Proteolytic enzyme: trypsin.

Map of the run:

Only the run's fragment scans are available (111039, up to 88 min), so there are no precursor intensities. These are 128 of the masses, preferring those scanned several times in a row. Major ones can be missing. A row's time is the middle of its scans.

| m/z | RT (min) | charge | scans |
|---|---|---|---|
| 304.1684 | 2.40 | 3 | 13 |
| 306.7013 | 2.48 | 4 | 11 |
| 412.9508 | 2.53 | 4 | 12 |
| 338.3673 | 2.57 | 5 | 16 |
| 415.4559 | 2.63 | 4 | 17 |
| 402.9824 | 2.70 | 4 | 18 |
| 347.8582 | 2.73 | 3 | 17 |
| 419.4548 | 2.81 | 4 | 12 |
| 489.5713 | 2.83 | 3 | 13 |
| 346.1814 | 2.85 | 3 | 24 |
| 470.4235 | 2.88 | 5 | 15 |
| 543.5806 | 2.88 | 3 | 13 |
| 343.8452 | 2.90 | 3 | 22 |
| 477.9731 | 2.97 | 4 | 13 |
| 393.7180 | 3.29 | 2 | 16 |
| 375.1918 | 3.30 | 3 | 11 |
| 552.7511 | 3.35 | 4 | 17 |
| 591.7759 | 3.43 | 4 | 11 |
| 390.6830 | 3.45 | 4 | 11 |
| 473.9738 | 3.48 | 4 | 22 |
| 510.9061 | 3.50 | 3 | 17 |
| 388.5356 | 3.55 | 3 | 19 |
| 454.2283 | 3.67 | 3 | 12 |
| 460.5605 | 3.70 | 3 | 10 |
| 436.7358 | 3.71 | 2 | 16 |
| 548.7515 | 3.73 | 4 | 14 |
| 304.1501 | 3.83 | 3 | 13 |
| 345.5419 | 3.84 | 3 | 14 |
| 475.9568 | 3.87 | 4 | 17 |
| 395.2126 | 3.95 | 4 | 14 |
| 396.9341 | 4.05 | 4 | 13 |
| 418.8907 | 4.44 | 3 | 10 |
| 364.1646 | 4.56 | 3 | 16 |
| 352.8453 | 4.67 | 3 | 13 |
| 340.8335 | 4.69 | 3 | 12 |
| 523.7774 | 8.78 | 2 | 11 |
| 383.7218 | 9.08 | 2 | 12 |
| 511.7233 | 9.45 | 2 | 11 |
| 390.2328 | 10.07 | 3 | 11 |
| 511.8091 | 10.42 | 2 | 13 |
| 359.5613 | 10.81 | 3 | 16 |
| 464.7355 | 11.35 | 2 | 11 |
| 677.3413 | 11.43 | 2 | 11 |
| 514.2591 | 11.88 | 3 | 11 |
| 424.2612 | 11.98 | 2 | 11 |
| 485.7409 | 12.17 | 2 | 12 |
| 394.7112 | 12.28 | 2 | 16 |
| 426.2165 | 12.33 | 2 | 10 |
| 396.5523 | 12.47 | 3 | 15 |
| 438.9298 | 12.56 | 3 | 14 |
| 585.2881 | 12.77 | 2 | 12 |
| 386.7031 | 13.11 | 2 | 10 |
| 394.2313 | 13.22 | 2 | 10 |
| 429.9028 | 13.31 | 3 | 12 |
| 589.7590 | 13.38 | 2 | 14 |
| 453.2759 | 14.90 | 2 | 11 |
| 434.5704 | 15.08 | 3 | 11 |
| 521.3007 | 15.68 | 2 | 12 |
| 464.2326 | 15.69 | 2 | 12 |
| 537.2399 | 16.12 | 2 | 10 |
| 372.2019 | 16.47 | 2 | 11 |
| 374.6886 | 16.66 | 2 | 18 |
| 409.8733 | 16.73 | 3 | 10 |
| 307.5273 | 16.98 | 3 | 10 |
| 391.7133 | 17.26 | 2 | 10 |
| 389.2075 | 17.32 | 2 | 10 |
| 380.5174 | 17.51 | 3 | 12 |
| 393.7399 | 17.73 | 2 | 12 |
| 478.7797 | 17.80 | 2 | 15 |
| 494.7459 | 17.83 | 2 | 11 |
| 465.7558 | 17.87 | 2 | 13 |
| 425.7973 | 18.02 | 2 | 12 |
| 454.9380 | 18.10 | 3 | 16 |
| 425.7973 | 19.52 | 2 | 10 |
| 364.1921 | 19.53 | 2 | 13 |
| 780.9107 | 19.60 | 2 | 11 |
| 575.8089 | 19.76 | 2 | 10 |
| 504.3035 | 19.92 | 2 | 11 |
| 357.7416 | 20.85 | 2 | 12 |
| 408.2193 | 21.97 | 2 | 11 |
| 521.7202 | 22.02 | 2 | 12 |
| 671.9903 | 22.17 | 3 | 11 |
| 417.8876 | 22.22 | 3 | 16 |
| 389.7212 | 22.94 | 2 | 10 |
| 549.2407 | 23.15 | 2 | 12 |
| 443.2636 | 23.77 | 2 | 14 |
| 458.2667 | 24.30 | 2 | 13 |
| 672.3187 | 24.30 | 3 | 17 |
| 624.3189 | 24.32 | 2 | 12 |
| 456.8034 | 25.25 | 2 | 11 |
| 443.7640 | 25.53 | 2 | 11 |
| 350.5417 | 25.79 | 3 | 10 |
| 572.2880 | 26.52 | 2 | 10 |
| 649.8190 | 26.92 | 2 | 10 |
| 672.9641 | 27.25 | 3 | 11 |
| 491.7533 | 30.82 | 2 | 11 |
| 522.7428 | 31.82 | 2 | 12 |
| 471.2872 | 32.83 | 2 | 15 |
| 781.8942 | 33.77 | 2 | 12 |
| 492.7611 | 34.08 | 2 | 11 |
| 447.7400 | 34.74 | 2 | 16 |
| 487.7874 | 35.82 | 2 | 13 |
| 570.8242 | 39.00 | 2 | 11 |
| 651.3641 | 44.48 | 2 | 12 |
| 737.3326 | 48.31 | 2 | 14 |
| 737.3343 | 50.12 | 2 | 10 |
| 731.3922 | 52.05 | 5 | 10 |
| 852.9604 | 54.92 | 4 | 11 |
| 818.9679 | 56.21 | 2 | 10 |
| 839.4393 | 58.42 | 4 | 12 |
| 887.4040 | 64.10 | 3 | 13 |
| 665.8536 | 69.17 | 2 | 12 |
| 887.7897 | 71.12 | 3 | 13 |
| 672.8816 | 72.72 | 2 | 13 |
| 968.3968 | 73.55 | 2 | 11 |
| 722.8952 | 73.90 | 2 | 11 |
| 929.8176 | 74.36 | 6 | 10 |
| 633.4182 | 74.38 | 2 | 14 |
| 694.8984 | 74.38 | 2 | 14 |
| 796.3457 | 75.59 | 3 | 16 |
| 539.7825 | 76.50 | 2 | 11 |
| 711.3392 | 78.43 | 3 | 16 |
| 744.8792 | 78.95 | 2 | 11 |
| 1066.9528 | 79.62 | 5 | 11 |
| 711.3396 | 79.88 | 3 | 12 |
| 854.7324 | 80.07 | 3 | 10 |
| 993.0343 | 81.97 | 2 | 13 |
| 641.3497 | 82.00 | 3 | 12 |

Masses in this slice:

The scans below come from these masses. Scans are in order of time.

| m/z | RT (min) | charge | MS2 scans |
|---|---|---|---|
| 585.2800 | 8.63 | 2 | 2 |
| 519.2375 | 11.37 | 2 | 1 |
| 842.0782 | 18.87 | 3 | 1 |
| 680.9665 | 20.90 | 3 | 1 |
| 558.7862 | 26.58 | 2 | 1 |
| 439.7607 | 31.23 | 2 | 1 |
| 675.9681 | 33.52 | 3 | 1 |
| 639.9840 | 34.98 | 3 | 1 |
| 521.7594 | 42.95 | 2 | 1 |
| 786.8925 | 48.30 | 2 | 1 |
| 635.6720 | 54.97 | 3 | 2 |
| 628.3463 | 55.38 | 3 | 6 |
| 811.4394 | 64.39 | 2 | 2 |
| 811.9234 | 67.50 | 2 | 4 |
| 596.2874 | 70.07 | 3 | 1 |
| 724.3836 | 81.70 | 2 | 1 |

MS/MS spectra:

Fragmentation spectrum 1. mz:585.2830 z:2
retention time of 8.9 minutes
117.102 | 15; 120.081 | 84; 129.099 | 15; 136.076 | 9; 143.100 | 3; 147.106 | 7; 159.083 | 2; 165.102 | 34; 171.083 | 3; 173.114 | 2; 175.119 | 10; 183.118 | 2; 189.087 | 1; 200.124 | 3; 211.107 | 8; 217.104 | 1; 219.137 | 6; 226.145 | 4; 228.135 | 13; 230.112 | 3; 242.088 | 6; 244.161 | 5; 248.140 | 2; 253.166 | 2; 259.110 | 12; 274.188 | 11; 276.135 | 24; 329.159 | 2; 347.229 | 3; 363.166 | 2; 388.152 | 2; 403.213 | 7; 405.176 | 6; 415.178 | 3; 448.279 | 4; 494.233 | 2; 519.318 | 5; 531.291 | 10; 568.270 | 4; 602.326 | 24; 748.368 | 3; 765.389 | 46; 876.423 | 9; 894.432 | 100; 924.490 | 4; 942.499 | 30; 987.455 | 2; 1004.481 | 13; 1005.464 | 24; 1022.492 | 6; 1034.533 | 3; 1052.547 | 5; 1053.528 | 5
Likeliest peptide: FQEYAQEVR
Confidence: near certain, 99%
What each peak is:
mz,ion
894.43,y7
120.08,F immonium
765.39,y6
276.14,b2
602.33,y5
1005.46,y8-NH3
1004.48,y8-H2O
259.11,b2-NH3
274.19,y2
531.29,y4
175.12,y1
136.08,Y immonium
876.42,y7-H2O
405.18,b3
1022.49,y8
748.37,y6-NH3
248.14,a2
388.15,b3-NH3
363.17,internal YAQ

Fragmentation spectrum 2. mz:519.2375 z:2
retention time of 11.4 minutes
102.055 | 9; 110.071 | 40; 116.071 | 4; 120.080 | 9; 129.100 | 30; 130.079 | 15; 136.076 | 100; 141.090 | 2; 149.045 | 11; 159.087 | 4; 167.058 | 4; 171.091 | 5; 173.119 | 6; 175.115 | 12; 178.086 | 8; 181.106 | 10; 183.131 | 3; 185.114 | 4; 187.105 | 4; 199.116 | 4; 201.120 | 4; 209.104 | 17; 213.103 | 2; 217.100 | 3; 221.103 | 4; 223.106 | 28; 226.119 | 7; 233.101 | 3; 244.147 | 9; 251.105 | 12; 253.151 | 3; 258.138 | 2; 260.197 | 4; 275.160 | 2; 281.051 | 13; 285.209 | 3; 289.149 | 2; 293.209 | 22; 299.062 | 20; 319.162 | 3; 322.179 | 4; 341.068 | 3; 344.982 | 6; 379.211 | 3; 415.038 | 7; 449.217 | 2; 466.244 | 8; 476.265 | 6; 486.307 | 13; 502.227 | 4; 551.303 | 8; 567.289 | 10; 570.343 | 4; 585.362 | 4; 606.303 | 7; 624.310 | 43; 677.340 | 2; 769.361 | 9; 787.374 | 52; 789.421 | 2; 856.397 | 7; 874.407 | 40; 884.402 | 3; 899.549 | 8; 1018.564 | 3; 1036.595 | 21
Likeliest peptide: YSYGTSGFR
Confidence: near certain, 99%
What each peak is:
mz,ion
136.08,Y immonium
787.37,y7
624.31,y6
874.41,y8
223.11,a2
251.11,b2
567.29,y5
120.08,F immonium
769.36,y7-H2O
466.24,y4
856.40,y8-H2O
606.30,y6-H2O
379.21,y3
449.22,y4-NH3

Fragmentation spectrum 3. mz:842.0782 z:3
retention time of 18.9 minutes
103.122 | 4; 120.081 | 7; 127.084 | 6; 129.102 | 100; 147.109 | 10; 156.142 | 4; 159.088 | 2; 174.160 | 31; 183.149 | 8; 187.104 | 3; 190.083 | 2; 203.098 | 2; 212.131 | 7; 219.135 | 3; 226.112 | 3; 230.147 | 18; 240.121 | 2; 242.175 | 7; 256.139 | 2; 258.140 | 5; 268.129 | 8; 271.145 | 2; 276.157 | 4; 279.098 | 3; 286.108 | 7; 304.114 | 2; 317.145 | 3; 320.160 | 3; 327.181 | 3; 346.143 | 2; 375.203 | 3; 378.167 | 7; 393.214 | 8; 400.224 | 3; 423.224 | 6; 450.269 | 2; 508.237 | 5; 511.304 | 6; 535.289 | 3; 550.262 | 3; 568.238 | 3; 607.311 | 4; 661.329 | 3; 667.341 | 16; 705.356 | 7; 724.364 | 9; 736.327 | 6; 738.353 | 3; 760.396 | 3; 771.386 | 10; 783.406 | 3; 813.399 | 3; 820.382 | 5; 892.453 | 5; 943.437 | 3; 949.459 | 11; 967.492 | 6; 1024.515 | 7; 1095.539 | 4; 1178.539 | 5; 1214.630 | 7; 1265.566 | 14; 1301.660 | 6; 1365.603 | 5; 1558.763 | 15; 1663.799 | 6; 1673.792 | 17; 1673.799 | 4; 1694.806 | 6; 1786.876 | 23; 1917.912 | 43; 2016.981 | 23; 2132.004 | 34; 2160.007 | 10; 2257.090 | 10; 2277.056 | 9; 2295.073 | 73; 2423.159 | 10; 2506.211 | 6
Likeliest peptide: TKYDVMIDEQSPRPNQQAFEK
Confidence: near certain, 99%
What each peak is:
mz,ion
129.10,y1-H2O
2295.07,y19
1917.91,y16
2132.00,y18
2016.98,y17
1786.88,y15
230.15,b2
1673.79,y14
1558.76,y13
2423.16,y20
2277.06,y19-H2O
393.21,b3
1214.63,y10
378.17,internal YDV
120.08,F immonium
423.22,y3
1301.66,y11
508.24,b4
276.16,y2
607.31,b5
279.10,internal YD
943.44,b16-NH3 2+
738.35,b6
375.20,b3-H2O
346.14,internal DVM

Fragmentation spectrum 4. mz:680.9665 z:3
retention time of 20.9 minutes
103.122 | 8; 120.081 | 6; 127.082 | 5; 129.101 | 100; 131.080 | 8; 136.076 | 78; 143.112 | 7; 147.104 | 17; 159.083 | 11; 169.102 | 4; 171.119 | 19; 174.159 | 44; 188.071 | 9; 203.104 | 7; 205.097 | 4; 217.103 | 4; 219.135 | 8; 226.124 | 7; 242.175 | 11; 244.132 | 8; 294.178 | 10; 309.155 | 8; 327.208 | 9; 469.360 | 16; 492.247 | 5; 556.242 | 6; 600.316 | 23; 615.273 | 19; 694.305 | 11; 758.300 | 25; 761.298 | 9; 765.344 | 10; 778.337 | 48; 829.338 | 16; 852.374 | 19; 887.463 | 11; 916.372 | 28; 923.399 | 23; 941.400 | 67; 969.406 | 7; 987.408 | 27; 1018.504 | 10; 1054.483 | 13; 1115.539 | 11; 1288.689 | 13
Likeliest peptide: KQDNEYYIASASDM(ox)DFK
Confidence: near certain, 99%
What each peak is:
mz,ion
129.10,y1-H2O
136.08,Y immonium
941.40,b7
778.34,b6
916.37,y8
987.41,y9
758.30,y6
615.27,b5
852.37,y8-CH4SO
829.34,y7
1054.48,b8
694.31,y6-CH4SO
294.18,y2
765.34,y7-CH4SO
969.41,y9-H2O
120.08,b2-H2O 2+
556.24,y4
492.25,y4-CH4SO

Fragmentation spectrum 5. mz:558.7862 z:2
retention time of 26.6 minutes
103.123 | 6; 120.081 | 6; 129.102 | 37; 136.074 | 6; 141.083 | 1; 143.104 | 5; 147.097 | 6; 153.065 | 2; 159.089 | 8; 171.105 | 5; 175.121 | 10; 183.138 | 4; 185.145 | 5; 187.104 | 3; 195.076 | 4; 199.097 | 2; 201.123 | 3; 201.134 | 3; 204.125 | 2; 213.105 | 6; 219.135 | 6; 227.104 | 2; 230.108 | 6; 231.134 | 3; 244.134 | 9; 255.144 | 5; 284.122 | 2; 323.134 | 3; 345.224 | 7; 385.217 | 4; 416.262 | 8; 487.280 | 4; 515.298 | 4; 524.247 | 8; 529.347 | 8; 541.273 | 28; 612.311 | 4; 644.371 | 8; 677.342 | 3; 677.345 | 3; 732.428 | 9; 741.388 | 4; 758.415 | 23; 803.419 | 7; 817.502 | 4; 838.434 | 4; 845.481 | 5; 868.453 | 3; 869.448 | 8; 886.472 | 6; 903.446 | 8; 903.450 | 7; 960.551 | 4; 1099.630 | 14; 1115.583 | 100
Likeliest peptide: (ac)-STQNDLAGLR
Confidence: near certain, 99%
What each peak is:
mz,ion
758.42,y7
175.12,y1
529.35,y5
869.45,y8-NH3
416.26,y4
644.37,y6
345.22,y3
886.47,y8
741.39,y7-NH3

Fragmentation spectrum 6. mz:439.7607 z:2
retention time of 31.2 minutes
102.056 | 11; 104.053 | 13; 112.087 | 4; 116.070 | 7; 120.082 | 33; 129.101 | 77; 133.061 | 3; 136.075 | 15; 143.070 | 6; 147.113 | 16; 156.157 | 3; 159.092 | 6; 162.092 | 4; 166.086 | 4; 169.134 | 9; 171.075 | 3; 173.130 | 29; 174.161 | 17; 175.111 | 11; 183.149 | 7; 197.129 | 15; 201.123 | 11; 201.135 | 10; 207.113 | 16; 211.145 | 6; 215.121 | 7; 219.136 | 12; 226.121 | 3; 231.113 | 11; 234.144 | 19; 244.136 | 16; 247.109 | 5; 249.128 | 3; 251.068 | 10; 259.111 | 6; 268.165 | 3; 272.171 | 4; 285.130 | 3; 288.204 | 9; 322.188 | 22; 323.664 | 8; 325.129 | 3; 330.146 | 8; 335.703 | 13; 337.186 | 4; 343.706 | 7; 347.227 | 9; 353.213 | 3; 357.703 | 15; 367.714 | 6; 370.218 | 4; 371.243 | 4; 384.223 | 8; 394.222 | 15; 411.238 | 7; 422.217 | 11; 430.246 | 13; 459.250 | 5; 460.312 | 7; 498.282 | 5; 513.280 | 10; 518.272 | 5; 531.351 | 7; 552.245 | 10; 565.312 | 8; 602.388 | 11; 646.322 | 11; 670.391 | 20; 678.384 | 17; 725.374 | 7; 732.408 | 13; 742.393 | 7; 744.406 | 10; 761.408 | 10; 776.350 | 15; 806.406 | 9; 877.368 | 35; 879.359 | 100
Likeliest peptide: QFAALLSK with an M+1 precursor
Confidence: very likely, 90%
What each peak is:
mz,ion
129.10,y1-H2O
120.08,F immonium
234.14,y2
147.11,y1
602.39,y6
513.28,b5-H2O
347.23,y3
330.15,b3-NH3
531.35,y5
460.31,y4
259.11,b2-NH3

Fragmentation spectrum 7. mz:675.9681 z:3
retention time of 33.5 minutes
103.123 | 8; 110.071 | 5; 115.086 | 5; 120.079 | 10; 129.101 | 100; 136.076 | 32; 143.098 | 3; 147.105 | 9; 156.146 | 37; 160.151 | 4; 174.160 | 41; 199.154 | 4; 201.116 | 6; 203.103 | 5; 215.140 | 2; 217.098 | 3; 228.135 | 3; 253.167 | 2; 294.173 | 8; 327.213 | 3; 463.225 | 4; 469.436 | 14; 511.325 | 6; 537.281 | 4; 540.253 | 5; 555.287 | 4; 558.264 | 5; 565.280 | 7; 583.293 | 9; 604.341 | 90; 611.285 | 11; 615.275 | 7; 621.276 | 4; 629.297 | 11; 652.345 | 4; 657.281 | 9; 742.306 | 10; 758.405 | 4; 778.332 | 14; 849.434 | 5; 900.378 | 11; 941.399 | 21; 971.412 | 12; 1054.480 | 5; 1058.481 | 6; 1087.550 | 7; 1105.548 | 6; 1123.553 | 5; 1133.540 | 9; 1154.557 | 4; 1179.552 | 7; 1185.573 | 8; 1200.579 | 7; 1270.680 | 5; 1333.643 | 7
Likeliest peptide: KQDNEYYIASASDMDFK with an M+1 precursor
Confidence: very likely, 90%
What each peak is:
mz,ion
129.10,y1-H2O
136.08,Y immonium
941.40,b7
778.33,b6
971.41,y9
900.38,y8
742.31,y6
120.08,b2-H2O 2+
615.28,b5
1054.48,b8
540.25,y4

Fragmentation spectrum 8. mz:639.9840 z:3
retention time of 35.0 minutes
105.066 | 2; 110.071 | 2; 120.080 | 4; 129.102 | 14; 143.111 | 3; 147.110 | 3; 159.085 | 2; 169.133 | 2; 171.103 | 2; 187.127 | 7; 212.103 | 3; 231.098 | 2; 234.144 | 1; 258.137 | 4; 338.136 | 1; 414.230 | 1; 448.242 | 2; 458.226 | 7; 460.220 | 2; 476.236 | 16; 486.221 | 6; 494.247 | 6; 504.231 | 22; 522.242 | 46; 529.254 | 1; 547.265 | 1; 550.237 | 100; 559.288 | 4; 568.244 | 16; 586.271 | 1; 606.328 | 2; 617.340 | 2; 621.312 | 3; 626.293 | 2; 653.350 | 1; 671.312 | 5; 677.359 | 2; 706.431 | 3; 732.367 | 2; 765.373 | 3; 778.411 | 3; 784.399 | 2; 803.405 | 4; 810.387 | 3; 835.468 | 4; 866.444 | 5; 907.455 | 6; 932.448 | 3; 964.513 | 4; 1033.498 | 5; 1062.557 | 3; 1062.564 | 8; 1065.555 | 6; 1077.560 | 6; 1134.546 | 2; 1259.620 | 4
Likeliest peptide: TPFNPNLTTEADFHVSK
Confidence: very likely, 90%
What each peak is:
mz,ion
129.10,y1-H2O
1033.50,y9
671.31,b6
803.41,y7
120.08,F immonium
932.45,y8
110.07,H immonium
460.22,b4
732.37,y6
617.34,y5
784.40,b7
1134.55,y10
234.14,y2

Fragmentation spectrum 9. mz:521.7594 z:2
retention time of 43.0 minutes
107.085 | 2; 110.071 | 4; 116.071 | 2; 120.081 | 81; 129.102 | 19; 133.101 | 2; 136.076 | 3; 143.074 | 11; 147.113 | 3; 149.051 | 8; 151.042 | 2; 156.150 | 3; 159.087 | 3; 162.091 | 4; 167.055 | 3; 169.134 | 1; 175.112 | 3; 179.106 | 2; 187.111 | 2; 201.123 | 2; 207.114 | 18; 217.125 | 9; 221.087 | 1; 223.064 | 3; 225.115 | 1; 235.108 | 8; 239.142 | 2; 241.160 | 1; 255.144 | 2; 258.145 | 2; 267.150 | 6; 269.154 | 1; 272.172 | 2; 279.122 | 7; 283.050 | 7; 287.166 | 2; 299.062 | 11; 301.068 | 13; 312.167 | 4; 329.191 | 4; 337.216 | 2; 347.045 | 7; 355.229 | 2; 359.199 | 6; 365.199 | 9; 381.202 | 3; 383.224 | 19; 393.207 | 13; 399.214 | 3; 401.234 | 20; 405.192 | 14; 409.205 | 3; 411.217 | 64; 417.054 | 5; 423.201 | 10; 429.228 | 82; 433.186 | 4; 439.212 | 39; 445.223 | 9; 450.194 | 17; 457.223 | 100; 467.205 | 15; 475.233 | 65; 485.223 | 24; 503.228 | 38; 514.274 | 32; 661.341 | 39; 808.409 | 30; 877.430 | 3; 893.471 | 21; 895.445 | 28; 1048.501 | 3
Likeliest peptide: FSFFGQGPR
Confidence: near certain, 99%
What each peak is:
mz,ion
120.08,F immonium
661.34,y6
514.27,y5
808.41,y7
895.45,y8
207.11,a2
235.11,b2
329.19,y3
312.17,y3-NH3
877.43,y8-H2O
272.17,y2
255.14,y2-NH3

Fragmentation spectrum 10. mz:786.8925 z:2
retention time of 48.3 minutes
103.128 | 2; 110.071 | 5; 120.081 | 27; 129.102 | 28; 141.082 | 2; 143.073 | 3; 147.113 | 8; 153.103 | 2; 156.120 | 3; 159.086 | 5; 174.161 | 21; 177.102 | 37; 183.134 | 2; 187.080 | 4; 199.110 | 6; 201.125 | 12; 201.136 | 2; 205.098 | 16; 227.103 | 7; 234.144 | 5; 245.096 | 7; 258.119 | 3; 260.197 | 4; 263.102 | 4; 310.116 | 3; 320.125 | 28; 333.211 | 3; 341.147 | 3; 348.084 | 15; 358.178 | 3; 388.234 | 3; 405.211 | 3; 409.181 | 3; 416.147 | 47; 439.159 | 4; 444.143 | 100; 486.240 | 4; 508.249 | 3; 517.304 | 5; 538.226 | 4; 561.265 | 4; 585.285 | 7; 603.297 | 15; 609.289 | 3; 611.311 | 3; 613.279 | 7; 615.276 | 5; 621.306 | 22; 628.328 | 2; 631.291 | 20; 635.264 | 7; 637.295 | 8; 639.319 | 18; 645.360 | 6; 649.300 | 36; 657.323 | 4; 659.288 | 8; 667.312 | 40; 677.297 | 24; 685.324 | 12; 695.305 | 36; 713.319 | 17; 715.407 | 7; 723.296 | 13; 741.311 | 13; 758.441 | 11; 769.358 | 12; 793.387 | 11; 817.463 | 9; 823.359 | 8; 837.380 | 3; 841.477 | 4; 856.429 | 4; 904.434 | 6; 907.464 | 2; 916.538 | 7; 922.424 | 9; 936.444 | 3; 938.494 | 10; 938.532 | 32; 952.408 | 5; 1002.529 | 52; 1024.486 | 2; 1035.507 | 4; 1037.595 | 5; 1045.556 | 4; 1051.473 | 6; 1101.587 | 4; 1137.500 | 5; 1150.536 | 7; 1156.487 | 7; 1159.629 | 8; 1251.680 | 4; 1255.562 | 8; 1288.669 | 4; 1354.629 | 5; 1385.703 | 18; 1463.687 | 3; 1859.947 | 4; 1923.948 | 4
Likeliest peptide: GEPENEVIEEIVSK with an M+1 precursor
Confidence: toss-up, 60%
What each peak is:
mz,ion
129.10,y1-H2O
1385.70,y12
817.46,y7
1159.63,y10
147.11,y1
916.54,y8
234.14,y2
1288.67,y11
333.21,y3

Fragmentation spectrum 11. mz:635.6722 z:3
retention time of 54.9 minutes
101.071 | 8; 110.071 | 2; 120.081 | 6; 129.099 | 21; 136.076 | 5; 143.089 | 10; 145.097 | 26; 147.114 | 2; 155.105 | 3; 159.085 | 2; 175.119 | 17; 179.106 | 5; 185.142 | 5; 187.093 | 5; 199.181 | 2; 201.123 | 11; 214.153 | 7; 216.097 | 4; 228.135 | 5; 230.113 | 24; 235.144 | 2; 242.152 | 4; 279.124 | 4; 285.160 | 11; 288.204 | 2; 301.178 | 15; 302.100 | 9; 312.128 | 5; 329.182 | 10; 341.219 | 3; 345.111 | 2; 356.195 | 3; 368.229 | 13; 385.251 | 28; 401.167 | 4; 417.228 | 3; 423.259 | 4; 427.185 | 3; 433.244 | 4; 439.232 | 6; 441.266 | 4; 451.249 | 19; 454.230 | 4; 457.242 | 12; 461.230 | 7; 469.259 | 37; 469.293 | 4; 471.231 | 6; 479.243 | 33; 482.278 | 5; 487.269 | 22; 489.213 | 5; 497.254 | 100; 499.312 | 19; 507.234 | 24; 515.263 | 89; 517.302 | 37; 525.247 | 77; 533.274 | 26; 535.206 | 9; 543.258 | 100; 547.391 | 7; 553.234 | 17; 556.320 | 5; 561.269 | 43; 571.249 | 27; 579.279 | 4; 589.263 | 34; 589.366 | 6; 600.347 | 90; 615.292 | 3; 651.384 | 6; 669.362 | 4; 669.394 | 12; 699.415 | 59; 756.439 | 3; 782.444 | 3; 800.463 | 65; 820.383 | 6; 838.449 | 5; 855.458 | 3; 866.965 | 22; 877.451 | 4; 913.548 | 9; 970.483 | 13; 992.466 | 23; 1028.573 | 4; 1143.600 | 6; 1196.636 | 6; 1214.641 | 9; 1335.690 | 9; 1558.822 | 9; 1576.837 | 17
Likeliest peptide: TAGVQIVADDLTVTNPLR with a sodium ion in place of a proton (+21.982 Da) (unlocalised)
Confidence: very likely, 90%
What each peak is:
mz,ion
600.35,y5
800.46,y7
699.42,y6
145.10,a2
230.11,b3
992.47,b10
866.97,y16 2+
175.12,y1
1576.84,y14
368.23,y3-NH3
457.24,b5
669.39,b7
329.18,b4
1335.69,y12
1558.82,y14-H2O
913.55,y8
101.07,Q immonium
439.23,b5-H2O
651.38,b7-H2O
838.45,y15 2+
228.14,internal AGV
1028.57,y9
341.22,internal VQI
356.20,internal AGVQ
288.20,y2

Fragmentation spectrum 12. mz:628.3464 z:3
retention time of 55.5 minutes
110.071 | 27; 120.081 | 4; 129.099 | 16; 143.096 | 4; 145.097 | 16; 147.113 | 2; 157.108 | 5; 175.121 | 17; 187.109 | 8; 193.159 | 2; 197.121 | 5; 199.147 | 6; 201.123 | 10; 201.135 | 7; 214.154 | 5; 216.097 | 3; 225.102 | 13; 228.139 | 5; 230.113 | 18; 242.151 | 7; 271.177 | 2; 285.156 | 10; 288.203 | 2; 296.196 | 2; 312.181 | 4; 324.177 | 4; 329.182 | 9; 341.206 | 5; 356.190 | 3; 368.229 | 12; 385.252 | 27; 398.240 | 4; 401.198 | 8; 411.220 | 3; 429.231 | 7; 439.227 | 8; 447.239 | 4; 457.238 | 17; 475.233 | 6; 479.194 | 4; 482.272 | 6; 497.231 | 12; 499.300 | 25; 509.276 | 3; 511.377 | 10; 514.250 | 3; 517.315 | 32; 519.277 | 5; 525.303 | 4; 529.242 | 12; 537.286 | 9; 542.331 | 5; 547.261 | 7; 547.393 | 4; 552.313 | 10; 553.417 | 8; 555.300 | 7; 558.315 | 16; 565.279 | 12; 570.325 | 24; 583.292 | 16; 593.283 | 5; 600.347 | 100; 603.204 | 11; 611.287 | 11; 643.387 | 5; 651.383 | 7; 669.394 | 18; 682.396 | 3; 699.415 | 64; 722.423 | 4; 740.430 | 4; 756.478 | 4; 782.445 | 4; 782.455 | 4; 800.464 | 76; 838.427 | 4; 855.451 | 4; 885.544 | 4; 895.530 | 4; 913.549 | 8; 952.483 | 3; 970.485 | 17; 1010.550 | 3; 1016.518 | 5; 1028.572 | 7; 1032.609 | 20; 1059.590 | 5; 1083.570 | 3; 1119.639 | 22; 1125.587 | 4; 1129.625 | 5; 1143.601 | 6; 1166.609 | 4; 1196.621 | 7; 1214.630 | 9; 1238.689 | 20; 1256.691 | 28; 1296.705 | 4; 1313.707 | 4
Relative to scan 11, the neutral mass is about 21.98 Da lighter. Shared peaks include that scan's b7, y1, y2, y5, y6, y7, y8 and y9. Shifted by that mass: scan 11's b10 to 970.49, y12 to 1313.71.
Likeliest peptide: TAGVQIVADDLTVTNPLR
Confidence: near certain, 99%
What each peak is:
mz,ion
600.35,y5
800.46,y7
699.42,y6
385.25,y3
499.30,y4
570.33,b6
230.11,b3
669.39,b7
970.49,b10
175.12,y1
457.24,b5
145.10,a2
368.23,y3-NH3
285.16,internal GVQ
201.12,internal TV
552.31,b6-H2O
1214.63,y11
329.18,b4
439.23,b5-H2O
913.55,y8
1028.57,y9
651.38,b7-H2O
1196.62,y11-H2O
242.15,internal QI
1143.60,y10
482.27,y4-NH3
341.21,y6-H2O 2+
214.15,internal QI-CO
157.11,y1-H2O
542.33,a6
838.43,b9-NH3
1125.59,y10-H2O
740.43,b8
1166.61,b12-H2O
855.45,b9
1313.71,y12
895.53,y8-H2O
722.42,b8-H2O
398.24,internal GVQI
782.46,y7-H2O
356.19,internal AGVQ
952.48,b10-H2O
1083.57,b11
216.10,internal TN
271.18,y2-NH3
288.20,y2

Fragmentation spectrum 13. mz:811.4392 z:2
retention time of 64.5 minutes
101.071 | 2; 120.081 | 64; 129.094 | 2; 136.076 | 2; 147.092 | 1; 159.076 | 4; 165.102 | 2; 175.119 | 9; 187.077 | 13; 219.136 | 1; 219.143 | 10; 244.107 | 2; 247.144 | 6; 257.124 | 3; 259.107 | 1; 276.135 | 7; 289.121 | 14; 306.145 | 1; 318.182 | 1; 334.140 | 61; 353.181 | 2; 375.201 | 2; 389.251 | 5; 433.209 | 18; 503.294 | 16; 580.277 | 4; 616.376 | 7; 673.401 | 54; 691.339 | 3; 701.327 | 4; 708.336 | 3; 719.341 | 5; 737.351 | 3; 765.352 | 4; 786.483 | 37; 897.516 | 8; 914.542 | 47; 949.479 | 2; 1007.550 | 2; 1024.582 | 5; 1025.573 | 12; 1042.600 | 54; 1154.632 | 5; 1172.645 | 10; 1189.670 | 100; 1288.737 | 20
Likeliest peptide: DAFVFQQLGINTIR
Confidence: near certain, 99%
What each peak is:
mz,ion
1189.67,y10
120.08,F immonium
334.14,b3
673.40,y6
1042.60,y9
914.54,y8
786.48,y7
1288.74,y11
433.21,b4
503.29,y4
1025.57,y9-NH3
1172.65,y10-NH3
175.12,y1
897.52,y8-NH3
616.38,y5
276.14,internal FQ
247.14,internal FV
1024.58,y9-H2O
389.25,y3
159.08,a2
580.28,b5
257.12,internal QQ
708.34,b6
101.07,Q immonium
949.48,b8
375.20,internal VFQ
306.15,a3
318.18,internal AFV

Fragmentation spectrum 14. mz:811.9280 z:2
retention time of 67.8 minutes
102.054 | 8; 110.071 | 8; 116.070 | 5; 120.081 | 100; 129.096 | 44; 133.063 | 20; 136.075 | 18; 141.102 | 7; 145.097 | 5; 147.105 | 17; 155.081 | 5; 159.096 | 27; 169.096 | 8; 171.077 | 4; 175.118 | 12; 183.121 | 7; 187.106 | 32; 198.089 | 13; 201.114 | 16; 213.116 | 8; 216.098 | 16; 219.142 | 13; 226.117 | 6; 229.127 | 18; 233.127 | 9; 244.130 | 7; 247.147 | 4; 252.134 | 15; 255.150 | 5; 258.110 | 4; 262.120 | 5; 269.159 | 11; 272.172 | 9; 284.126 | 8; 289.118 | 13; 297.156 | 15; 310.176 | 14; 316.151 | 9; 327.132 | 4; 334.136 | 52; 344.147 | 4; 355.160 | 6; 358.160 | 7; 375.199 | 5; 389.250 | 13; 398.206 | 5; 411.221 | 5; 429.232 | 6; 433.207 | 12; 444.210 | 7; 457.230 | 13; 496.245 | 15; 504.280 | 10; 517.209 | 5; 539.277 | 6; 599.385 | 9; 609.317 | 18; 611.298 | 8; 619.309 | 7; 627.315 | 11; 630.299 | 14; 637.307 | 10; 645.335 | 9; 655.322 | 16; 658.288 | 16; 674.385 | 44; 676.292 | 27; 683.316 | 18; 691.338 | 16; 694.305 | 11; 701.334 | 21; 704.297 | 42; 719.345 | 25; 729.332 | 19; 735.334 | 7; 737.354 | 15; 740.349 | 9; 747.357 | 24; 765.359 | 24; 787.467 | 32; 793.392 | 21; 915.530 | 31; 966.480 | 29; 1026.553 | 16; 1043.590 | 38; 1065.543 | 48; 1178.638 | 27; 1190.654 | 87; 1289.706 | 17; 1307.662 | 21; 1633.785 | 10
Relative to scan 13, this peptide measures about 0.98 Da heavier. Shared peaks include that scan's b3, b4, y1 and y3. Shifted by that mass: that scan's y4 to 504.28, y6 to 674.39, y7 to 787.47, y8 to 915.53, y9 to 1043.59.
Likeliest peptide: DAFVFQQLGIN(deam)TIR
Confidence: near certain, 99%
What each peak is:
mz,ion
120.08,F immonium
1190.65,y10
334.14,b3
674.39,y6
1043.59,y9
787.47,y7
915.53,y8
1289.71,y11
1026.55,y9-NH3
389.25,y3
433.21,b4
175.12,y1
504.28,y4

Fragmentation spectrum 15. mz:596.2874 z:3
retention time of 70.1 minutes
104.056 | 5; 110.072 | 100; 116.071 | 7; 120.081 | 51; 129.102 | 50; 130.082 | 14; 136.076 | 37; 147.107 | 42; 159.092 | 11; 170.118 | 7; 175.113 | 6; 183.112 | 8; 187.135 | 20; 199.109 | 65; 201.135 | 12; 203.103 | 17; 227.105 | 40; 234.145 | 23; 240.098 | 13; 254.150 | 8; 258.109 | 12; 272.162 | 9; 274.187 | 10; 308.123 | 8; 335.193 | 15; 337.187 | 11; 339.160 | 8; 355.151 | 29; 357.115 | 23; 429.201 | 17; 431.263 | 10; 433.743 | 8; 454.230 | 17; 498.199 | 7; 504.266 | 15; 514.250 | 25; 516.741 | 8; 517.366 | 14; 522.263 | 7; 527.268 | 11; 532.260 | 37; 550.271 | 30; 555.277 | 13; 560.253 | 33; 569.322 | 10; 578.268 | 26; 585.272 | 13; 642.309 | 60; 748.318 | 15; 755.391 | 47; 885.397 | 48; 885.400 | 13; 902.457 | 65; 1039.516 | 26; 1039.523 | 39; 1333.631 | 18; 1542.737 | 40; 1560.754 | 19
Likeliest peptide: PEQVMYHFISGYTSK
Confidence: near certain, 99%
What each peak is:
mz,ion
110.07,H immonium
199.11,a2
902.46,y8
642.31,y6
120.08,F immonium
129.10,y1-H2O
885.40,b7
755.39,y7
227.11,b2
1542.74,y13-H2O
1039.52,y9
136.08,Y immonium
234.15,y2
1560.75,y13
1333.63,y11
454.23,b4
335.19,y3
240.10,internal EQ-H2O
585.27,b5
555.28,y5
258.11,internal EQ
159.09,y3-H2O 2+
516.74,b8 2+
308.12,internal SGY

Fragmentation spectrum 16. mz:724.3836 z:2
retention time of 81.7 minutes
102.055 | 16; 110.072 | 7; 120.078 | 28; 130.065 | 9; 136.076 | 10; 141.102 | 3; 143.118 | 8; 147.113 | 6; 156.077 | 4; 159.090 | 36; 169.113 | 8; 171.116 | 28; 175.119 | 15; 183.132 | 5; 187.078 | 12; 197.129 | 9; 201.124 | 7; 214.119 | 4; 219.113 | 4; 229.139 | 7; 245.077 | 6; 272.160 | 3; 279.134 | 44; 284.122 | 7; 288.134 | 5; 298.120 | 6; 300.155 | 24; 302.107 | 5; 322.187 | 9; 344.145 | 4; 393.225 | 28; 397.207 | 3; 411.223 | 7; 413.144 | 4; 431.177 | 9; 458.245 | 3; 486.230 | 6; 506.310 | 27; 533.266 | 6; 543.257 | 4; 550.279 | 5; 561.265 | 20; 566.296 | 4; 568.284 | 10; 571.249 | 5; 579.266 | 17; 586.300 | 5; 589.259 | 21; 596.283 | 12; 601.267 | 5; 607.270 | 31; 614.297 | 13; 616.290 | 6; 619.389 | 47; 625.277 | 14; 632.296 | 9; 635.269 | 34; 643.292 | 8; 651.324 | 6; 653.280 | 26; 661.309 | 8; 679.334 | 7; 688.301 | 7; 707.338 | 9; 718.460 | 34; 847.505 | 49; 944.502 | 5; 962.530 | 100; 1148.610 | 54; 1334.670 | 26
Likeliest peptide: LGEWDEVLLAFR
Confidence: near certain, 99%
What each peak is:
mz,ion
962.53,y8
1148.61,y9
847.51,y7
619.39,y5
159.09,W immonium
718.46,y6
120.08,F immonium
393.23,y3
506.31,y4
1334.67,y11
300.16,b3
102.06,E immonium
175.12,y1
322.19,y2
143.12,a2
245.08,internal DE
486.23,b4
601.27,b5
344.15,internal DEV
566.30,y9-NH3 2+
219.11,internal AF
272.16,a3

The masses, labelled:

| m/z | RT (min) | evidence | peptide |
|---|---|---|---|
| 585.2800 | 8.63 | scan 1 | FQEYAQEVR |
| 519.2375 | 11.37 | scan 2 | YSYGTSGFR |
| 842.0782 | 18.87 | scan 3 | TKYDVMIDEQSPRPNQQAFEK |
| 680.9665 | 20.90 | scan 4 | KQDNEYYIASASDM(ox)DFK |
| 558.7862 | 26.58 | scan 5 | (ac)-STQNDLAGLR |
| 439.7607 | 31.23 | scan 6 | QFAALLSK with an M+1 precursor |
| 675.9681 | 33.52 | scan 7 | KQDNEYYIASASDMDFK with an M+1 precursor |
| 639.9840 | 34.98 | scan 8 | TPFNPNLTTEADFHVSK |
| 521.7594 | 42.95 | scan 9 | FSFFGQGPR |
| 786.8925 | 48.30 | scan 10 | GEPENEVIEEIVSK with an M+1 precursor (uncertain) |
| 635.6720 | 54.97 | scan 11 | TAGVQIVADDLTVTNPLR, carrying a sodium ion in place of a proton (+21.982 Da) at an undetermined site |
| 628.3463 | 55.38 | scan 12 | TAGVQIVADDLTVTNPLR |
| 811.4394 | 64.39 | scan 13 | DAFVFQQLGINTIR |
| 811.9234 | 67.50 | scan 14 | DAFVFQQLGIN(deam)TIR |
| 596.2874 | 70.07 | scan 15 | PEQVMYHFISGYTSK |
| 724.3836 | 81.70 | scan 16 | LGEWDEVLLAFR |